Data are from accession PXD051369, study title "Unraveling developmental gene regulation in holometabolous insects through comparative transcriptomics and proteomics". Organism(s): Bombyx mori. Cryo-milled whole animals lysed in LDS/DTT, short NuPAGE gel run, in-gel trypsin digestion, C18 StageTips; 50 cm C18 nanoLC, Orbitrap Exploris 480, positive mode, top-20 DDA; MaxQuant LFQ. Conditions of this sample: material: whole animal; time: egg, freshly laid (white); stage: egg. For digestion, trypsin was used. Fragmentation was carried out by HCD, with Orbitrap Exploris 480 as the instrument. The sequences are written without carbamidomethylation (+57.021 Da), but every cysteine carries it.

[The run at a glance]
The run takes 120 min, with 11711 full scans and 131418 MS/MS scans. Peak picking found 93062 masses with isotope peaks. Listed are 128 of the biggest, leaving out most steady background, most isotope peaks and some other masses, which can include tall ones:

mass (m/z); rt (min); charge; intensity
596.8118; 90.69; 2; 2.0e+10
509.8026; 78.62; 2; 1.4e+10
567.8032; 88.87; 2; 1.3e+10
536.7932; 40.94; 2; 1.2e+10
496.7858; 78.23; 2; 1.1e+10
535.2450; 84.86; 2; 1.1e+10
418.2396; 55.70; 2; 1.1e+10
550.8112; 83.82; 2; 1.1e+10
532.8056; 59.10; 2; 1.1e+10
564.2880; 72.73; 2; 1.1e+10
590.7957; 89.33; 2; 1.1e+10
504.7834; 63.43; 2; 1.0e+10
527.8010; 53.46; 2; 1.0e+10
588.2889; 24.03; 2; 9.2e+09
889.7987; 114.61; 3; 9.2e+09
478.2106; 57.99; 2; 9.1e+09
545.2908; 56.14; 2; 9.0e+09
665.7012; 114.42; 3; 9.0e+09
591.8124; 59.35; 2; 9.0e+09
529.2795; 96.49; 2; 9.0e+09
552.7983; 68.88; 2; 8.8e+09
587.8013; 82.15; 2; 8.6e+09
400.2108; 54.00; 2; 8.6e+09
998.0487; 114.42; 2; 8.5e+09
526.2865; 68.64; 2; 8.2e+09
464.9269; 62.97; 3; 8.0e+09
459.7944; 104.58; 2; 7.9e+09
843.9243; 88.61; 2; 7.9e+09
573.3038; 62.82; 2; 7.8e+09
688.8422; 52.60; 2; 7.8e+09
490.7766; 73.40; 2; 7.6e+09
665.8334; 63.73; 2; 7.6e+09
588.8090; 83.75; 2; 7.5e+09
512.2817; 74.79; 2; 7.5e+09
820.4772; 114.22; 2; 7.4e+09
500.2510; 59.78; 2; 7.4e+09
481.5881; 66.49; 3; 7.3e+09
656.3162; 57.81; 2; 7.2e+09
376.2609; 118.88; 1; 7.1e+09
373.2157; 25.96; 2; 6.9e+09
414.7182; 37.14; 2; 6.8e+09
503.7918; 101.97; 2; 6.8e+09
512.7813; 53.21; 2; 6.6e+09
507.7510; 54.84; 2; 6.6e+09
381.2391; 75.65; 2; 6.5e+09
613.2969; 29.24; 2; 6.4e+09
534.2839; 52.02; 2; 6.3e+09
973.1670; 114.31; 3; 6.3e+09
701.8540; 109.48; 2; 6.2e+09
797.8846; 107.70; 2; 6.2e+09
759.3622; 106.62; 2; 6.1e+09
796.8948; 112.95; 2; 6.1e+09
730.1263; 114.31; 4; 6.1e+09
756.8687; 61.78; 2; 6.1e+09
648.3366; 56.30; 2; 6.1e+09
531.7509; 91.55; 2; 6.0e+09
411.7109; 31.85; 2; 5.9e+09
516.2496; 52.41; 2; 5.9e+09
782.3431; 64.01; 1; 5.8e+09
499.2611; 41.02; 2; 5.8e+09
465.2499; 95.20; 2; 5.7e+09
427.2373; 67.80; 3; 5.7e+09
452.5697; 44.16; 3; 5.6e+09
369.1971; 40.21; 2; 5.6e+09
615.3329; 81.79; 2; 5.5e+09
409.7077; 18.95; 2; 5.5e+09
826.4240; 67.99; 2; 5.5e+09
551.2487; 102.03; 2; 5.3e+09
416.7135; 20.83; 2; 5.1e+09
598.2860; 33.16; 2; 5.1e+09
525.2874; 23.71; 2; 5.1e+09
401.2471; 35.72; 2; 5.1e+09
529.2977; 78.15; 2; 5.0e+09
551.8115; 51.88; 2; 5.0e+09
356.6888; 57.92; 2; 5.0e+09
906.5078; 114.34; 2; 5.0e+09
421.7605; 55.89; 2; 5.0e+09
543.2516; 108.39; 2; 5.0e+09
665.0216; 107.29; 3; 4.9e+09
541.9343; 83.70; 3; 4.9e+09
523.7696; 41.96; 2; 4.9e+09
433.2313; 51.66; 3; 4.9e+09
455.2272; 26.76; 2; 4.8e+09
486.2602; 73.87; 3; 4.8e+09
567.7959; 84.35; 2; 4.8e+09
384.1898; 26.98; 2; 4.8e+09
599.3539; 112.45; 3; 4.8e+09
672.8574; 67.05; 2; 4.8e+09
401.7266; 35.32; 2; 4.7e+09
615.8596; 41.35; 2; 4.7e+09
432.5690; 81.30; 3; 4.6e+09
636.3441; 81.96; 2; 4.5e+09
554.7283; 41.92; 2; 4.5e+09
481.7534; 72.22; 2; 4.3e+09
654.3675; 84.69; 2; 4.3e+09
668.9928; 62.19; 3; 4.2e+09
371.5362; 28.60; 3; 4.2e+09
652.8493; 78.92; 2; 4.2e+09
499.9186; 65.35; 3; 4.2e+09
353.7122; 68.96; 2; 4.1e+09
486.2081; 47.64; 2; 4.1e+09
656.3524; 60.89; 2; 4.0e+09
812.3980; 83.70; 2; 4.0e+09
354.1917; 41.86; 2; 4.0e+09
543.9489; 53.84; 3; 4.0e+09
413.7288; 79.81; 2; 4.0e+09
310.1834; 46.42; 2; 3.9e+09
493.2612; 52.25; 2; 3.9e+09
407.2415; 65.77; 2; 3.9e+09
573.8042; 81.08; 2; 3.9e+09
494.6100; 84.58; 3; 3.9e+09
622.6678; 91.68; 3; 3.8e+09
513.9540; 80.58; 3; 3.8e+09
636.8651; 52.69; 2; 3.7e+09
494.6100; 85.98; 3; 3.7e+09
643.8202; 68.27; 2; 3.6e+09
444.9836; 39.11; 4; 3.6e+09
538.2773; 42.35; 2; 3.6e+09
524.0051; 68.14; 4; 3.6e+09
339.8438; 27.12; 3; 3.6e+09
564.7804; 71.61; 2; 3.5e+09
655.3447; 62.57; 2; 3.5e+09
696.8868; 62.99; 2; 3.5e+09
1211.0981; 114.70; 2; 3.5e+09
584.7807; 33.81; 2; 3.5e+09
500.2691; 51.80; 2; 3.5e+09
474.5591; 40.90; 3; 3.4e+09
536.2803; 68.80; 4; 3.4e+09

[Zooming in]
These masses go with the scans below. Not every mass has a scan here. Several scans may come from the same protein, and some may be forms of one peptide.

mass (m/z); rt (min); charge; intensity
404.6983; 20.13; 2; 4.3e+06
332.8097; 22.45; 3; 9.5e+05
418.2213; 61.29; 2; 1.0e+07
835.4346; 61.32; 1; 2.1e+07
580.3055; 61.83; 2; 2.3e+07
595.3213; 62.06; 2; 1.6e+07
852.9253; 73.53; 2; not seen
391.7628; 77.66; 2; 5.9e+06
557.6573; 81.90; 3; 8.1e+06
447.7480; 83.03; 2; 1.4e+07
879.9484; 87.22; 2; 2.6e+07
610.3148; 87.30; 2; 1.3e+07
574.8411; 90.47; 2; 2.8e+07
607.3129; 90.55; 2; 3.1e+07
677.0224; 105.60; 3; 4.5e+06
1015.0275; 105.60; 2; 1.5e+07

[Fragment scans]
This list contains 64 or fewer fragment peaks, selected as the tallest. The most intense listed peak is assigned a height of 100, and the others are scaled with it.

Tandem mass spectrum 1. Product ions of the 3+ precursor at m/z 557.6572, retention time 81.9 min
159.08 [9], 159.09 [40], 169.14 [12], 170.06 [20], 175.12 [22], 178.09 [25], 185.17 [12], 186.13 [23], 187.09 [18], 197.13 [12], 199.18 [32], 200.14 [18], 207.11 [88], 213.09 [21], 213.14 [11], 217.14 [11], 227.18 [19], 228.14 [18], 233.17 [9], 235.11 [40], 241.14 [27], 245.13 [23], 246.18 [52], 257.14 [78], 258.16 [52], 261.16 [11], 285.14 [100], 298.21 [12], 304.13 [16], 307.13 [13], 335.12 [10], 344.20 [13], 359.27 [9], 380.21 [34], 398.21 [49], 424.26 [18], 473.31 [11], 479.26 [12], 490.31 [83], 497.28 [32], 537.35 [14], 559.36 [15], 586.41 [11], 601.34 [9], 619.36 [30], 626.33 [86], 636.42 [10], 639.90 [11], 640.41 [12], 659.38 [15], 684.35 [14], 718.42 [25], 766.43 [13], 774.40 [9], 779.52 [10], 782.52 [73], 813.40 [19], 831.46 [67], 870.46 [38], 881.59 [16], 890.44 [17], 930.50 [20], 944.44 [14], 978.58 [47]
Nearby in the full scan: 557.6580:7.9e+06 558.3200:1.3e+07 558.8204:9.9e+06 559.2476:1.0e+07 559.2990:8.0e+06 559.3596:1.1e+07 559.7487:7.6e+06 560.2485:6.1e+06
Proposed peptide: YASAPDGKVPVINIVK
Estimated confidence: 90%
Fragment matches:
246.18 y2 +VK
359.27 y3 +I
473.31 y4 +N
782.52 y7 +PVI
881.59 y8 +V
639.90 y12^2+
235.11 b2 +YA
304.13 b3-18
207.11 a2
Another precursor seems to contribute: HFIVEPFVK (2+, m/z 558.32): b2 285.14, y4 490.31, b5 626.33, y6 718.42, b7 870.46, y8 978.58

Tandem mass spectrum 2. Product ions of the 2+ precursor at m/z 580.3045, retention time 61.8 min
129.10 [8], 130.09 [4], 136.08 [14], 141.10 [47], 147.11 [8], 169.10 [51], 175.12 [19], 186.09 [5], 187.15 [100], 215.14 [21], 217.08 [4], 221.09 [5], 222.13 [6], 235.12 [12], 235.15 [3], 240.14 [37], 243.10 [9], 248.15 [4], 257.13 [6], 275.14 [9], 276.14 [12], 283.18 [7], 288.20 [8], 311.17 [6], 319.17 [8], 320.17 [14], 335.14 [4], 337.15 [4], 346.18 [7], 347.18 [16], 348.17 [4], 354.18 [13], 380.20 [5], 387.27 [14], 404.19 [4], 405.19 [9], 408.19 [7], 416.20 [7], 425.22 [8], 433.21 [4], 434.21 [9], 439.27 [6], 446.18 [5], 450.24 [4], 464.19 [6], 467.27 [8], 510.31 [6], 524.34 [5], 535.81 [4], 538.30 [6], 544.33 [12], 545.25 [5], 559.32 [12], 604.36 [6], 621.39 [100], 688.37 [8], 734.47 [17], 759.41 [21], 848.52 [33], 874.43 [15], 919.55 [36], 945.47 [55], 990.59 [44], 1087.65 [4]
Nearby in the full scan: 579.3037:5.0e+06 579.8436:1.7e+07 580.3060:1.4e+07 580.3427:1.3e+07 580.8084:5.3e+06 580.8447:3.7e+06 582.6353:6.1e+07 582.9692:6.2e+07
Proposed peptide: TIADAEGDVLR
Estimated confidence: 99%
Fragment matches:
175.12 y1 +R
288.20 y2 +L
387.27 y3 +V
559.32 y5 +GD
688.37 y6 +E
759.41 y7 +A
874.43 y8 +D
945.47 y9 +A
215.14 b2 +TI
187.15 a2
Another precursor seems to contribute: APAANLPHVLR (2+, m/z 579.84): b2 169.10, b3 240.14, b5 425.22, y4 524.34, b6 538.30, y5 621.39, y6 734.47, y7 848.52, y8 919.55, y9 990.59

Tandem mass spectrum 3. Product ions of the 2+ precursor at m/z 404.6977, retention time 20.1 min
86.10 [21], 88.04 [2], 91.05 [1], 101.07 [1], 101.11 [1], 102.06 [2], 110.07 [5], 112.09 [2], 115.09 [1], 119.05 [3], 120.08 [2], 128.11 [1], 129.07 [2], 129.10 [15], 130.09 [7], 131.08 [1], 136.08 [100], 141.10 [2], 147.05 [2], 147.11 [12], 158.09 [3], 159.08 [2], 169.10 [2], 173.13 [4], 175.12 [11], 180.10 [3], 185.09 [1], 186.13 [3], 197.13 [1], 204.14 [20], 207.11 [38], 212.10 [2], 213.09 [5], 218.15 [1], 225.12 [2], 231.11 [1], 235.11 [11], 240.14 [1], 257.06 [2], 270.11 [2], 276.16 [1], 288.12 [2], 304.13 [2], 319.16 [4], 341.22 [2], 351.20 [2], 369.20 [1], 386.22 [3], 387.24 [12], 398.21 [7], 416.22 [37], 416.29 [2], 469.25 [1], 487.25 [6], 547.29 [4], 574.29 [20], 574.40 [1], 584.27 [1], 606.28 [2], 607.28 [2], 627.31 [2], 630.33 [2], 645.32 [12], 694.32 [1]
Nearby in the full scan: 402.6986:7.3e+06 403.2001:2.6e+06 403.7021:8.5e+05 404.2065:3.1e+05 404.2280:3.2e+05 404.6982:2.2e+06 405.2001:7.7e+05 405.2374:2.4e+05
Proposed peptide: YASAPDGK
Estimated confidence: 99%
Fragment matches:
147.11 y1 +K
204.14 y2 +G
319.16 y3 +D
416.22 y4 +P
487.25 y5 +A
574.29 y6 +S
645.32 y7 +A
235.11 b2 +YA
129.10 y1-18
130.09 y1-17
186.13 y2-18
398.21 y4-18
469.25 y5-18
627.31 y7-18
304.13 b3-18
207.11 a2
131.08 internal AS-28
141.10 internal AP-28
159.08 internal AS
169.10 internal AP
185.09 internal PD-28
213.09 internal PD
270.11 internal PDG
88.04 imm D
101.11 imm K
136.08 imm Y

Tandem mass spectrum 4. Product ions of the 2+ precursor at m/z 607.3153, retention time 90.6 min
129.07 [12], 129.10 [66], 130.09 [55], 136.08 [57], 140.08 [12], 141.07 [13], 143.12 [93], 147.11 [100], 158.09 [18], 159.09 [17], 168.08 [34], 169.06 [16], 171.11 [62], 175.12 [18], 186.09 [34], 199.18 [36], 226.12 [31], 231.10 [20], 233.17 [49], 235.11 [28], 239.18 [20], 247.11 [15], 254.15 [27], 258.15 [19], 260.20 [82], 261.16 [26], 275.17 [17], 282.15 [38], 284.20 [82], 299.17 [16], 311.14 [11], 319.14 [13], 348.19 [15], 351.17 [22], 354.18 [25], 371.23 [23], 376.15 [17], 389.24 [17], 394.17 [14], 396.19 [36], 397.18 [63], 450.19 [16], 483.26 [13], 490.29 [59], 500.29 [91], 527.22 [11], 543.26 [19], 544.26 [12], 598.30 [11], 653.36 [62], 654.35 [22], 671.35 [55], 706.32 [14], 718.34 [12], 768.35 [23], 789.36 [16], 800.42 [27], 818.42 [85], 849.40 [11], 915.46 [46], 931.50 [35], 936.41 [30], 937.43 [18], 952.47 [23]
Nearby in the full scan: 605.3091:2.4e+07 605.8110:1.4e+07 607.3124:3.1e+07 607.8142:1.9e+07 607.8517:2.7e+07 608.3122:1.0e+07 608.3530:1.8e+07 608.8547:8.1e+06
Proposed peptide: QGLDFYTELK
Estimated confidence: 90%
Fragment matches:
147.11 y1 +K
260.20 y2 +L
389.24 y3 +E
490.29 y4 +T
653.36 y5 +Y
800.42 y6 +F
915.46 y7 +D
186.09 b2 +QG
299.17 b3 +L
129.10 y1-18
130.09 y1-17
371.23 y3-18
168.08 b2-18
169.06 b2-17
282.15 b3-17
396.19 b4-18
397.18 b4-17
543.26 b5-18
706.32 b6-18
936.41 b8-18
158.09 a2
598.30 parent-18^2+
143.12 internal GL-28
171.11 internal GL
231.10 internal TE
311.14 internal FY
376.15 internal YTE-18
394.17 internal YTE
527.22 internal DFYT
136.08 imm Y

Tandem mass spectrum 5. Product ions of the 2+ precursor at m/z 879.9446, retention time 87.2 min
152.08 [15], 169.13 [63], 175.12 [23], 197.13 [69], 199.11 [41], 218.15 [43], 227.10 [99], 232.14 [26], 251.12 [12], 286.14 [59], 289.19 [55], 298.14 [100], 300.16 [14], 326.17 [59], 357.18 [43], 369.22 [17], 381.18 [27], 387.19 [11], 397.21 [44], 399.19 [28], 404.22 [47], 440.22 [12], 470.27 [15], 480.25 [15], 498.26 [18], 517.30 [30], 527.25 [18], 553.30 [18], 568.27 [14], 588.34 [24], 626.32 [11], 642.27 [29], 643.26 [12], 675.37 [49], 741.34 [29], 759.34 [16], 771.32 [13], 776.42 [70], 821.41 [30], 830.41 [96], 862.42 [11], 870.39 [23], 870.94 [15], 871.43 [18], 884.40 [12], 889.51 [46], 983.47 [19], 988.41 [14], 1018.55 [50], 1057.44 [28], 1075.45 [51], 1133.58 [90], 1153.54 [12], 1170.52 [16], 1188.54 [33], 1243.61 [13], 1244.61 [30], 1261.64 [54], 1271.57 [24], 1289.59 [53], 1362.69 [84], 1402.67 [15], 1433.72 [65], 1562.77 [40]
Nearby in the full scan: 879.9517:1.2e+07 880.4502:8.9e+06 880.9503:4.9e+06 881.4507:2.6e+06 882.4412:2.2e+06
Proposed peptide: VPEATQDELTSALDAAK
Estimated confidence: 99%
Fragment matches:
218.15 y2 +AK
289.19 y3 +A
404.22 y4 +D
517.30 y5 +L
588.34 y6 +A
675.37 y7 +S
776.42 y8 +T
889.51 y9 +L
1018.55 y10 +E
1133.58 y11 +D
1261.64 y12 +Q
1362.69 y13 +T
1433.72 y14 +A
1562.77 y15 +E
830.41 y16^2+ +P
197.13 b2 +VP
326.17 b3 +E
397.21 b4 +A
498.26 b5 +T
626.32 b6 +Q
741.34 b7 +D
870.39 b8 +E
983.47 b9 +L
387.19 y4-17
1244.61 y12-17
821.41 y16-18^2+
480.25 b5-18
1153.54 b11-18
169.13 a2
870.94 parent-18^2+
199.11 internal PE-28
227.10 internal PE
298.14 internal PEA
300.16 internal ALD
399.19 internal PEAT
527.25 internal PEATQ
642.27 internal PEATQD

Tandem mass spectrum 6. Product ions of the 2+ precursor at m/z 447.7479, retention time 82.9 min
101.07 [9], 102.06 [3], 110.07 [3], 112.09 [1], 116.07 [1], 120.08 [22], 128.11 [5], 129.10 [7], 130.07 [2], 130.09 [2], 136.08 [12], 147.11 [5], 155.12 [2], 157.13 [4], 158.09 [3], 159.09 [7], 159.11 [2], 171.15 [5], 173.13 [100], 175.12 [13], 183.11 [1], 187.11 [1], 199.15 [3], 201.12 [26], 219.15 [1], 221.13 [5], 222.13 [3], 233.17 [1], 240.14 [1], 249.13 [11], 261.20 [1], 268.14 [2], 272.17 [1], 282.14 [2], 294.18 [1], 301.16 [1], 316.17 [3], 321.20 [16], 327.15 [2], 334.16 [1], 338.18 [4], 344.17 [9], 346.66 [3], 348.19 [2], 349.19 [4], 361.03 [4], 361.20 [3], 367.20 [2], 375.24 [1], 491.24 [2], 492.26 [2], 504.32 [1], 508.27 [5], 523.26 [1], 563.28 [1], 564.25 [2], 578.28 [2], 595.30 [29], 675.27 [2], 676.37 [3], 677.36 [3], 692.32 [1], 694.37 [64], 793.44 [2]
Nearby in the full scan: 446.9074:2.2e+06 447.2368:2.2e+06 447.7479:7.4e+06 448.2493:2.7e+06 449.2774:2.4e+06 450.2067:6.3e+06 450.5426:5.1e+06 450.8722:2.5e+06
Proposed peptide: TVVSFWR
Estimated confidence: 99%
Fragment matches:
175.12 y1 +R
361.20 y2 +W
508.27 y3 +F
595.30 y4 +S
694.37 y5 +V
793.44 y6 +V
201.12 b2 +TV
158.09 y1-17
344.17 y2-17
491.24 y3-17
578.28 y4-17
183.11 b2-18
173.13 a2
159.11 internal VS-28
171.15 internal VV-28
187.11 internal VS
199.15 internal VV
334.16 internal FW
112.09 imm R-17
120.08 imm F
159.09 imm W

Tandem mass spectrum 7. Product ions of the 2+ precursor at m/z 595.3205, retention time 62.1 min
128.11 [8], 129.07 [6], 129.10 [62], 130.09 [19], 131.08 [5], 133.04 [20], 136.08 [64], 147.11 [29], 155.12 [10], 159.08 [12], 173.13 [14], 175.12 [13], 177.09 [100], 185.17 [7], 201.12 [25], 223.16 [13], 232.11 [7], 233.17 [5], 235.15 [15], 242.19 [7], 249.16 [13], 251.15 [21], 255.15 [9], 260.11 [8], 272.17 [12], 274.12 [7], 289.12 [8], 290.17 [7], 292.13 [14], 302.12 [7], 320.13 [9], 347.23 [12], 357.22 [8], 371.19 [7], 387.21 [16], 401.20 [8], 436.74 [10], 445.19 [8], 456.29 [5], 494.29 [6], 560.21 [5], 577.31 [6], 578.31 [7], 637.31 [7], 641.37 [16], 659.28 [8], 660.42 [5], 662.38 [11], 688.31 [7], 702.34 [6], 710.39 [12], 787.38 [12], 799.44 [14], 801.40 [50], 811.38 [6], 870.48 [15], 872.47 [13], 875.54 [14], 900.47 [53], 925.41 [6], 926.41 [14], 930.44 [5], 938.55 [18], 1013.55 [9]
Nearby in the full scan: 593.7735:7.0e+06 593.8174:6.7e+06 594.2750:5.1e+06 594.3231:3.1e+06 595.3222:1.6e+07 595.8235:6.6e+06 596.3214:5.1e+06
Proposed peptide: IKDVGGACVLSA
Estimated confidence: 99%
Fragment matches:
177.09 y2 +SA
290.17 y3 +L
242.19 b2 +IK
357.22 b3 +D
456.29 b4 +V
641.37 b7 +GGA
801.40 b8 +C
401.20 b8^2+
900.47 b9 +V
1013.55 b10 +L
159.08 y2-18
930.44 y10-18
872.47 a9
133.04 imm C(cam)

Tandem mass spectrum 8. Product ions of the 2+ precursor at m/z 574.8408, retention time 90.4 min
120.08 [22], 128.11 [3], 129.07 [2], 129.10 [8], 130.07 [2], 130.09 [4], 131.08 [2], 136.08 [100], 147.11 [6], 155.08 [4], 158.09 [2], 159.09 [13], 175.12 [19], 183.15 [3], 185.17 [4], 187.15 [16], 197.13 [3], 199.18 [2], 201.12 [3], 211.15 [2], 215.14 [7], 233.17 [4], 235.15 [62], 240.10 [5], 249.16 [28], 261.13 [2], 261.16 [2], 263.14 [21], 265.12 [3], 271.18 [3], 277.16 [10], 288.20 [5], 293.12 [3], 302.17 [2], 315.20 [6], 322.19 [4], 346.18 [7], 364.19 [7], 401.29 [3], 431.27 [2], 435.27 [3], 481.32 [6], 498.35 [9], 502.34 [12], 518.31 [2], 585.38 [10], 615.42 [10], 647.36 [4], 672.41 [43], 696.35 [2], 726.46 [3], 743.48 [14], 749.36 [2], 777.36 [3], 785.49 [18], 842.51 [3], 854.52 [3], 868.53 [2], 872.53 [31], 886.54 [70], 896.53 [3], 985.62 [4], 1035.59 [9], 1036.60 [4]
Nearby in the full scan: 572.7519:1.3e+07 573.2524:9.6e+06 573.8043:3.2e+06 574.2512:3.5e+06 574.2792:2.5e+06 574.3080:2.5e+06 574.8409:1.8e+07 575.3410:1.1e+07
Proposed peptide: YVTLSSPLLR
Estimated confidence: 99%
Fragment matches:
175.12 y1 +R
288.20 y2 +L
401.29 y3 +L
498.35 y4 +P
585.38 y5 +S
672.41 y6 +S
785.49 y7 +L
886.54 y8 +T
263.14 b2 +YV
364.19 b3 +T
158.09 y1-17
271.18 y2-17
481.32 y4-17
868.53 y8-18
346.18 b3-18
235.15 a2
183.15 internal PL-28
187.15 internal TL-28
197.13 internal TL-18
201.12 internal VT
211.15 internal PL
215.14 internal TL
302.17 internal TLS
136.08 imm Y

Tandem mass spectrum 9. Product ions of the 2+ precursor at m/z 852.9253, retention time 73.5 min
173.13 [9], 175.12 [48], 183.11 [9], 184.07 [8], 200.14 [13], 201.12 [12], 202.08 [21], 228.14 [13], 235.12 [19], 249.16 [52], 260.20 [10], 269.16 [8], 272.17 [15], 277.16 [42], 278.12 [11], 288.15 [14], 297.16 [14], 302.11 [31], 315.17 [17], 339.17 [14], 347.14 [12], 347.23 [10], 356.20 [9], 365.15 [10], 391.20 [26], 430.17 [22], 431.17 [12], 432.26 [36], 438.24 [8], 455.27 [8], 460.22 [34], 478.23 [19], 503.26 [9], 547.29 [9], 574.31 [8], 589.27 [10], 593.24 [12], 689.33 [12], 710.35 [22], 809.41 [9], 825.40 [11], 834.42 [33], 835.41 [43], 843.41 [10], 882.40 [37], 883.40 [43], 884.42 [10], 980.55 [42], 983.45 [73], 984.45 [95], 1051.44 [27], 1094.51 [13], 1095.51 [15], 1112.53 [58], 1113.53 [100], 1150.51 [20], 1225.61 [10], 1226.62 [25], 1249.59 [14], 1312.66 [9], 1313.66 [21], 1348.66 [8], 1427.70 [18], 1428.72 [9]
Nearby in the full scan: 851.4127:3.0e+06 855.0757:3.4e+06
Proposed peptide: QVQVVVGCAGELCER with an M+1 precursor
Estimated confidence: 70%
Runners-up: something else, 30%
Fragment matches:
175.12 y1 +R
1051.44 y9
1150.51 y10 +V
1249.59 y11 +V
1348.66 y12 +V
228.14 b2 +QV
356.20 b3 +Q
455.27 b4 +V
339.17 b3-17
438.24 b4-17
200.14 a2
843.41 parent-18^2+

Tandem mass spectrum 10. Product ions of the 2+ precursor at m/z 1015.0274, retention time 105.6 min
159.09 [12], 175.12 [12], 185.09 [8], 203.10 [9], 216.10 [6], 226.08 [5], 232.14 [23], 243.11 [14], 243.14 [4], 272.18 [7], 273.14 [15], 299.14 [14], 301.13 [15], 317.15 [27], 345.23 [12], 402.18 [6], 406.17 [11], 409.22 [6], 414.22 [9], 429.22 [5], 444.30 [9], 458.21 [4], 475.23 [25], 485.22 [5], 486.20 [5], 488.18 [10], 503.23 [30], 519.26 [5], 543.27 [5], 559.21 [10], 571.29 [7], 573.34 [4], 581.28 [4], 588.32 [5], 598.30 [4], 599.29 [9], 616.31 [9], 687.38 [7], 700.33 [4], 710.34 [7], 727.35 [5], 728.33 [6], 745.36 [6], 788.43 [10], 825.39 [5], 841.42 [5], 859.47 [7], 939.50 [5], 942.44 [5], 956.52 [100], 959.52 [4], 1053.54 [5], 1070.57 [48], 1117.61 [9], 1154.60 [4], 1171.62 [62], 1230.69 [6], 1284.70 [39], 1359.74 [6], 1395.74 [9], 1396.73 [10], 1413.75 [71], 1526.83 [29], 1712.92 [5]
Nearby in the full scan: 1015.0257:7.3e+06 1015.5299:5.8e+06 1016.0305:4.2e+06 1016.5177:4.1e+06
Proposed peptide: TTNWIELTNPATNEVIGR
Estimated confidence: 99%
Fragment matches:
175.12 y1 +R
232.14 y2 +G
345.23 y3 +I
444.30 y4 +V
573.34 y5 +E
687.38 y6 +N
788.43 y7 +T
859.47 y8 +A
956.52 y9 +P
1070.57 y10 +N
1171.62 y11 +T
1284.70 y12 +L
1413.75 y13 +E
1526.83 y14 +I
1712.92 y15 +W
203.10 b2 +TT
317.15 b3 +N
503.23 b4 +W
616.31 b5 +I
745.36 b6 +E
939.50 y9-17
1053.54 y10-17
1154.60 y11-17
1395.74 y13-18
1396.73 y13-17
185.09 b2-18
299.14 b3-18
485.22 b4-18
486.20 b4-17
598.30 b5-18
599.29 b5-17
727.35 b6-18
728.33 b6-17
841.42 b7-17
475.23 a4
588.32 a5
216.10 internal TN
243.14 internal IE
273.14 internal NW-28
301.13 internal NW
414.22 internal NWI
429.22 internal WIE
159.09 imm W

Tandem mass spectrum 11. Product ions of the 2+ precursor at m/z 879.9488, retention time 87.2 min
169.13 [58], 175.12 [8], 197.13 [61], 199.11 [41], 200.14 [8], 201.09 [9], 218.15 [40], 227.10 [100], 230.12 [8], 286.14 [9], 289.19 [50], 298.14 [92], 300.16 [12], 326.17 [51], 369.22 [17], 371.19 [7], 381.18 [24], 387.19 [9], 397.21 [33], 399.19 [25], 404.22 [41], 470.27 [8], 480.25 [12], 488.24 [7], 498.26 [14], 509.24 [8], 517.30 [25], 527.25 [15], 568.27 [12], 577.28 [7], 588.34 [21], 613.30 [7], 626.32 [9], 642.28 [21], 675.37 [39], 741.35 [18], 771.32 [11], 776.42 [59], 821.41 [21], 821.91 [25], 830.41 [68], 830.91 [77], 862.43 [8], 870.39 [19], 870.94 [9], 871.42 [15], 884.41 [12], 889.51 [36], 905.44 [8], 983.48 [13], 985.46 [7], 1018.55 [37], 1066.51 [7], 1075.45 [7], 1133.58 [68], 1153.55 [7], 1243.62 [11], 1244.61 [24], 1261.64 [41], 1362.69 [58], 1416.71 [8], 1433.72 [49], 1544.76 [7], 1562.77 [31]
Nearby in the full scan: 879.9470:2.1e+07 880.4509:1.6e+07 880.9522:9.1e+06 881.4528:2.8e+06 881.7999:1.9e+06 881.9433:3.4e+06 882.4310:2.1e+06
The same precursor as scan 5 and at about the same time. Recurring here: scan 5's y9, y10, y11, y12, y13, y14, y15 and y16^2+.
Proposed peptide: VPEATQDELTSALDAAK
Estimated confidence: 99%
Fragment matches:
218.15 y2 +AK
289.19 y3 +A
404.22 y4 +D
517.30 y5 +L
588.34 y6 +A
675.37 y7 +S
776.42 y8 +T
889.51 y9 +L
1018.55 y10 +E
1133.58 y11 +D
1261.64 y12 +Q
1362.69 y13 +T
1433.72 y14 +A
1562.77 y15 +E
830.41 y16^2+ +P
197.13 b2 +VP
326.17 b3 +E
397.21 b4 +A
498.26 b5 +T
626.32 b6 +Q
741.35 b7 +D
870.39 b8 +E
983.48 b9 +L
200.14 y2-18
387.19 y4-17
1243.62 y12-18
1244.61 y12-17
1544.76 y15-18
821.41 y16-18^2+
821.91 y16-17^2+
480.25 b5-18
1066.51 b10-18
1153.55 b11-18
169.13 a2
369.22 a4
870.94 parent-18^2+
199.11 internal PE-28
201.09 internal EA
227.10 internal PE
230.12 internal TQ
298.14 internal PEA
300.16 internal ALD
371.19 internal ALDA
399.19 internal PEAT
527.25 internal PEATQ
642.28 internal PEATQD
830.91 y16^2+ 13C

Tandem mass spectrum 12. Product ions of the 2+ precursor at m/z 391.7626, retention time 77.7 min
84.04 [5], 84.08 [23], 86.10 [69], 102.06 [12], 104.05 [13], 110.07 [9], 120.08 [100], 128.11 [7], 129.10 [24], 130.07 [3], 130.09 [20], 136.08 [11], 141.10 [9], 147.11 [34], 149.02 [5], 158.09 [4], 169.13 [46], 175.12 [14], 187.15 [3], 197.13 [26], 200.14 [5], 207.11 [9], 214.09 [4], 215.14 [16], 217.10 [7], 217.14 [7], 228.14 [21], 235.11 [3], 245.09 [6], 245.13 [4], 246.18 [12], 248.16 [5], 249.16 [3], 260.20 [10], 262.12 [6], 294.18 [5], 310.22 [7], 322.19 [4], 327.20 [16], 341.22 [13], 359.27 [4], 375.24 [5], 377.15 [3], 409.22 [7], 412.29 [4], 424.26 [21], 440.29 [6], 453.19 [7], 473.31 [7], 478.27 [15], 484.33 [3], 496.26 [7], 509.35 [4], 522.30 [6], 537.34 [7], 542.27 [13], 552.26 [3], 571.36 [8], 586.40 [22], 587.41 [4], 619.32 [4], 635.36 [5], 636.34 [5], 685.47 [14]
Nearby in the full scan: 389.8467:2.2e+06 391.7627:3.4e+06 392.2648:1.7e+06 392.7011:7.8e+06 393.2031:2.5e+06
Compared with scan 1, this peptide measures about 888.44 Da lighter. The peaks in common include that scan's y2, y3 and y4.
Proposed peptide: PVINIVK
Estimated confidence: 99%
Fragment matches:
147.11 y1 +K
246.18 y2 +V
359.27 y3 +I
473.31 y4 +N
586.40 y5 +I
685.47 y6 +V
197.13 b2 +PV
310.22 b3 +I
424.26 b4 +N
537.34 b5 +I
129.10 y1-18
130.09 y1-17
169.13 a2
509.35 a5
327.20 internal VIN
341.22 internal INI
440.29 internal VINI
84.08 imm K-17
86.10 imm L/I

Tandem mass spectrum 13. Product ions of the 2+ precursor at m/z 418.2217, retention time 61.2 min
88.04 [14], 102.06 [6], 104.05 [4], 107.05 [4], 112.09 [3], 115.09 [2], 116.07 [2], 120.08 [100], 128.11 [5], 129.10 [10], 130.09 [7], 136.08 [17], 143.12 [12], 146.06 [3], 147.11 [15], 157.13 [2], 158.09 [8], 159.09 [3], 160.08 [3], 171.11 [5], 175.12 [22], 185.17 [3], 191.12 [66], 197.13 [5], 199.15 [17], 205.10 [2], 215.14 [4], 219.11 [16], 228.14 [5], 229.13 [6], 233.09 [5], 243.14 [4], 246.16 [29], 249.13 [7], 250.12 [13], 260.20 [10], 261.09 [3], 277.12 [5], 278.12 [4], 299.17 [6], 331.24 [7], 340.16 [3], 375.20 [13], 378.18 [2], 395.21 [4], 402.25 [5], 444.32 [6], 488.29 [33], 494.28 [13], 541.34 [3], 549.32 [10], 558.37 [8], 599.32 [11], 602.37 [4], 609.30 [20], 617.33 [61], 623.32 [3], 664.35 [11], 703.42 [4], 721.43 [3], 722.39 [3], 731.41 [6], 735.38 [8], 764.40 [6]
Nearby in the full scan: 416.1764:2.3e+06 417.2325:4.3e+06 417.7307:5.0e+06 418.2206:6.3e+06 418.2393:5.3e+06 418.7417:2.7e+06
Proposed peptide: AFELAER
Estimated confidence: 95%
Fragment matches:
175.12 y1 +R
375.20 y3 +AE
488.29 y4 +L
617.33 y5 +E
764.40 y6 +F
219.11 b2 +AF
158.09 y1-17
599.32 y5-18
191.12 a2
215.14 internal EL-28
243.14 internal EL
249.13 internal FE-28
277.12 internal FE
102.06 imm E
112.09 imm R-17
120.08 imm F
Another precursor seems to contribute: NYNLALK (2+, m/z 418.24): y1 147.11, y2 260.20, b2 278.12, y3 331.24, y4 444.32, y5 558.37, y6 721.43

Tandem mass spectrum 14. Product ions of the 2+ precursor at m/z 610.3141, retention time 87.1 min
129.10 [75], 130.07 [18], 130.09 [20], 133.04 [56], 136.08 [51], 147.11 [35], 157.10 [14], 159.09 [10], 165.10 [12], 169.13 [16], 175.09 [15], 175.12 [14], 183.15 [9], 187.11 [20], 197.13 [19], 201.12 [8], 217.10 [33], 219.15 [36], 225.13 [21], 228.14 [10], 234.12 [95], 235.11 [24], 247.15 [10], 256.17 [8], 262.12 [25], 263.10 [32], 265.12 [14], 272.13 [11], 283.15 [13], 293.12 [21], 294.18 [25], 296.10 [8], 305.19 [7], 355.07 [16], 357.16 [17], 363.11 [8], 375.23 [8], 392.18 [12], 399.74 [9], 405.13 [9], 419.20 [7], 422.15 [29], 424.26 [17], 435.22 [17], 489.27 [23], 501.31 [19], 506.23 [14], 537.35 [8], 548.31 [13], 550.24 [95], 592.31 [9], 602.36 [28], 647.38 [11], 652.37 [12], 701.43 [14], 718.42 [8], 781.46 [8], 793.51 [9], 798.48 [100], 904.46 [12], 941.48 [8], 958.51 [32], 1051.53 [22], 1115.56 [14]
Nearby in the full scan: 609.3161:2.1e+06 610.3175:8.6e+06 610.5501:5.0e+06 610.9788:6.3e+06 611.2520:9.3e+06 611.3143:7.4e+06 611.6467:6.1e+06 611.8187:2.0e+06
Proposed peptide: NFCPVLNLDK
Estimated confidence: 99%
Fragment matches:
147.11 y1 +K
375.23 y3 +LD
489.27 y4 +N
602.36 y5 +L
701.43 y6 +V
798.48 y7 +P
399.74 y7^2+
958.51 y8 +C
422.15 b3 +NFC
129.10 y1-18
130.09 y1-17
941.48 y8-17
405.13 b3-17
234.12 a2
357.16 internal CPV
424.26 internal PVLN
652.37 internal PVLNLD
133.04 imm C(cam)
Another precursor seems to contribute: VFYELQFCDKPVGTK (3+, m/z 610.98): b2 247.15, y3 305.19, y5 501.31, y8 904.46, y9 1051.53

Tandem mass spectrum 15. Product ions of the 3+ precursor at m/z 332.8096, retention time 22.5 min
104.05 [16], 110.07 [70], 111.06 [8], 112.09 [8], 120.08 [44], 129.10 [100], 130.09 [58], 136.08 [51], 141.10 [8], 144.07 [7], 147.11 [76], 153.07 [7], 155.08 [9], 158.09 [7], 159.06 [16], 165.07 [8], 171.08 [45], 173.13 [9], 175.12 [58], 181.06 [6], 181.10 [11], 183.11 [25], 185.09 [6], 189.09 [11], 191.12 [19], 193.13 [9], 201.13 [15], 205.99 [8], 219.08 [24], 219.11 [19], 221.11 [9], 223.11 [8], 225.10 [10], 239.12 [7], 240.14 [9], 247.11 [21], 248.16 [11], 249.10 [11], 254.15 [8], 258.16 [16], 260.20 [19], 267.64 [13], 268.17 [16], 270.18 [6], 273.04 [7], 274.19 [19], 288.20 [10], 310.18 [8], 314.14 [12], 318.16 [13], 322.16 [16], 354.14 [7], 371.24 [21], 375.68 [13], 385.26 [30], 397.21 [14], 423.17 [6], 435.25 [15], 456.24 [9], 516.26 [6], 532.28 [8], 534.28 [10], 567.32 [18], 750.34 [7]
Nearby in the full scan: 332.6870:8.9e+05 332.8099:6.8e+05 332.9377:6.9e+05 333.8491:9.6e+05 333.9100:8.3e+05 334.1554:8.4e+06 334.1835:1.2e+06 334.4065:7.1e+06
Proposed peptide: DMDTHSYK
Estimated confidence: 99%
Fragment matches:
147.11 y1 +K
310.18 y2 +Y
397.21 y3 +S
534.28 y4 +H
267.64 y4^2+
318.16 y5^2+ +T
750.34 y6 +D
375.68 y6^2+
129.10 y1-18
130.09 y1-17
516.26 y4-18
219.08 a2
354.14 internal DTH
104.05 imm M
110.07 imm H
136.08 imm Y

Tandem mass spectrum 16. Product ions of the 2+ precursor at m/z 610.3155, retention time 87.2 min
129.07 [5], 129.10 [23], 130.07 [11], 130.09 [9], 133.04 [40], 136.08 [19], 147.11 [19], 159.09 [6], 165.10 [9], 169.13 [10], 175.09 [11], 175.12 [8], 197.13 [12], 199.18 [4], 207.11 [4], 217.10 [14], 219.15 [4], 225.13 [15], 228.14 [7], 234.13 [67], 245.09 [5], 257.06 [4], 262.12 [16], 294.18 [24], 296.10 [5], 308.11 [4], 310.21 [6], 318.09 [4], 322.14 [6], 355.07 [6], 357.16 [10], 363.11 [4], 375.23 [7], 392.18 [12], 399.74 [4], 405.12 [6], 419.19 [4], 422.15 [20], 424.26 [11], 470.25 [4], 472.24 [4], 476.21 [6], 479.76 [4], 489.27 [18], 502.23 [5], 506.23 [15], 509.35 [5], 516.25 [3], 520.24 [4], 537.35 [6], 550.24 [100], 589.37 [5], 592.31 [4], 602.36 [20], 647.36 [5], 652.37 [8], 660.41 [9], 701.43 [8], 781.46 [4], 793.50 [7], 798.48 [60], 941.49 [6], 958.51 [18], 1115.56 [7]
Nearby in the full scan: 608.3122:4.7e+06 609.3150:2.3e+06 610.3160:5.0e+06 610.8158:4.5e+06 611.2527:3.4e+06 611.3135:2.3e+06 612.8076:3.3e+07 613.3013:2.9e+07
The same precursor as scan 14 and at about the same time. Shared peaks include scan 14's y1, y3, y4, y5, y6, y7, y7^2+ and y8.
Proposed peptide: NFCPVLNLDK
Estimated confidence: 99%
Fragment matches:
147.11 y1 +K
375.23 y3 +LD
489.27 y4 +N
602.36 y5 +L
701.43 y6 +V
798.48 y7 +P
399.74 y7^2+
958.51 y8 +C
479.76 y8^2+
422.15 b3 +NFC
129.10 y1-18
130.09 y1-17
472.24 y4-17
941.49 y8-17
245.09 b2-17
405.12 b3-17
234.13 a2
310.21 internal PVL
357.16 internal CPV
424.26 internal PVLN
537.35 internal PVLNL
652.37 internal PVLNLD
133.04 imm C(cam)

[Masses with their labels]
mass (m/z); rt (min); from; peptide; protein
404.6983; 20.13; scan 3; YASAPDGK; RpL27A
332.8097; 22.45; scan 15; DMDTHSYK; Probable methylmalonate-semialdehyde/malonate-semialdehyde dehydrogenase [acylating], mitochondrial (A0A8R1WNM9)
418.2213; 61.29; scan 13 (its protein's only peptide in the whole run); AFELAER; non-specific serine/threonine protein kinase (A0A8R2MAN8) (rests on one peptide)
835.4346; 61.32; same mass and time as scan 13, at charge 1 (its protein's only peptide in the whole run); AFELAER; non-specific serine/threonine protein kinase (A0A8R2MAN8) (rests on one peptide)
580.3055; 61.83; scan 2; TIADAEGDVLR; Probable methylmalonate-semialdehyde/malonate-semialdehyde dehydrogenase [acylating], mitochondrial (A0A8R1WNM9)
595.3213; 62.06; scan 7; IKDVGGACVLSA; RpL27A
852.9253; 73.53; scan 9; QVQVVVGCAGELCER with an M+1 precursor (uncertain); Alcohol dehydrogenase-like N-terminal domain-containing protein (A0A8R1WKE9), if the peptide is right
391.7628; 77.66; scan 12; PVINIVK; RpL27A
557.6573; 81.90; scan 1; YASAPDGKVPVINIVK; RpL27A
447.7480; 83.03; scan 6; TVVSFWR; Probable methylmalonate-semialdehyde/malonate-semialdehyde dehydrogenase [acylating], mitochondrial (A0A8R1WNM9)
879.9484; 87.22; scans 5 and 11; VPEATQDELTSALDAAK; Probable methylmalonate-semialdehyde/malonate-semialdehyde dehydrogenase [acylating], mitochondrial (A0A8R1WNM9)
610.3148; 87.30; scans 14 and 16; NFCPVLNLDK; RpL27A
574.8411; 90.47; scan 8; YVTLSSPLLR; Alcohol dehydrogenase-like N-terminal domain-containing protein (A0A8R1WKE9)
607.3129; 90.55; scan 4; QGLDFYTELK; Probable methylmalonate-semialdehyde/malonate-semialdehyde dehydrogenase [acylating], mitochondrial (A0A8R1WNM9)
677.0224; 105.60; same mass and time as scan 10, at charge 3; TTNWIELTNPATNEVIGR; Probable methylmalonate-semialdehyde/malonate-semialdehyde dehydrogenase [acylating], mitochondrial (A0A8R1WNM9)
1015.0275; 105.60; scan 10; TTNWIELTNPATNEVIGR; Probable methylmalonate-semialdehyde/malonate-semialdehyde dehydrogenase [acylating], mitochondrial (A0A8R1WNM9)

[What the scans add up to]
- Scans 1, 3, 7, 12, 14 and 16: 5 peptides of Large ribosomal subunit protein uL15 (RpL27A, Q5UAR1). These scans cover residues 68-77, 90-105 and 137-148 of its 148 residues.
- Scans 2, 4, 5, 6, 10, 11 and 15: 6 peptides of Probable methylmalonate-semialdehyde/malonate-semialdehyde dehydrogenase [acylating], mitochondrial (A0A8R1WNM9). These scans cover residues 41-75, 118-128, 154-161 and 489-505 of its 522 residues.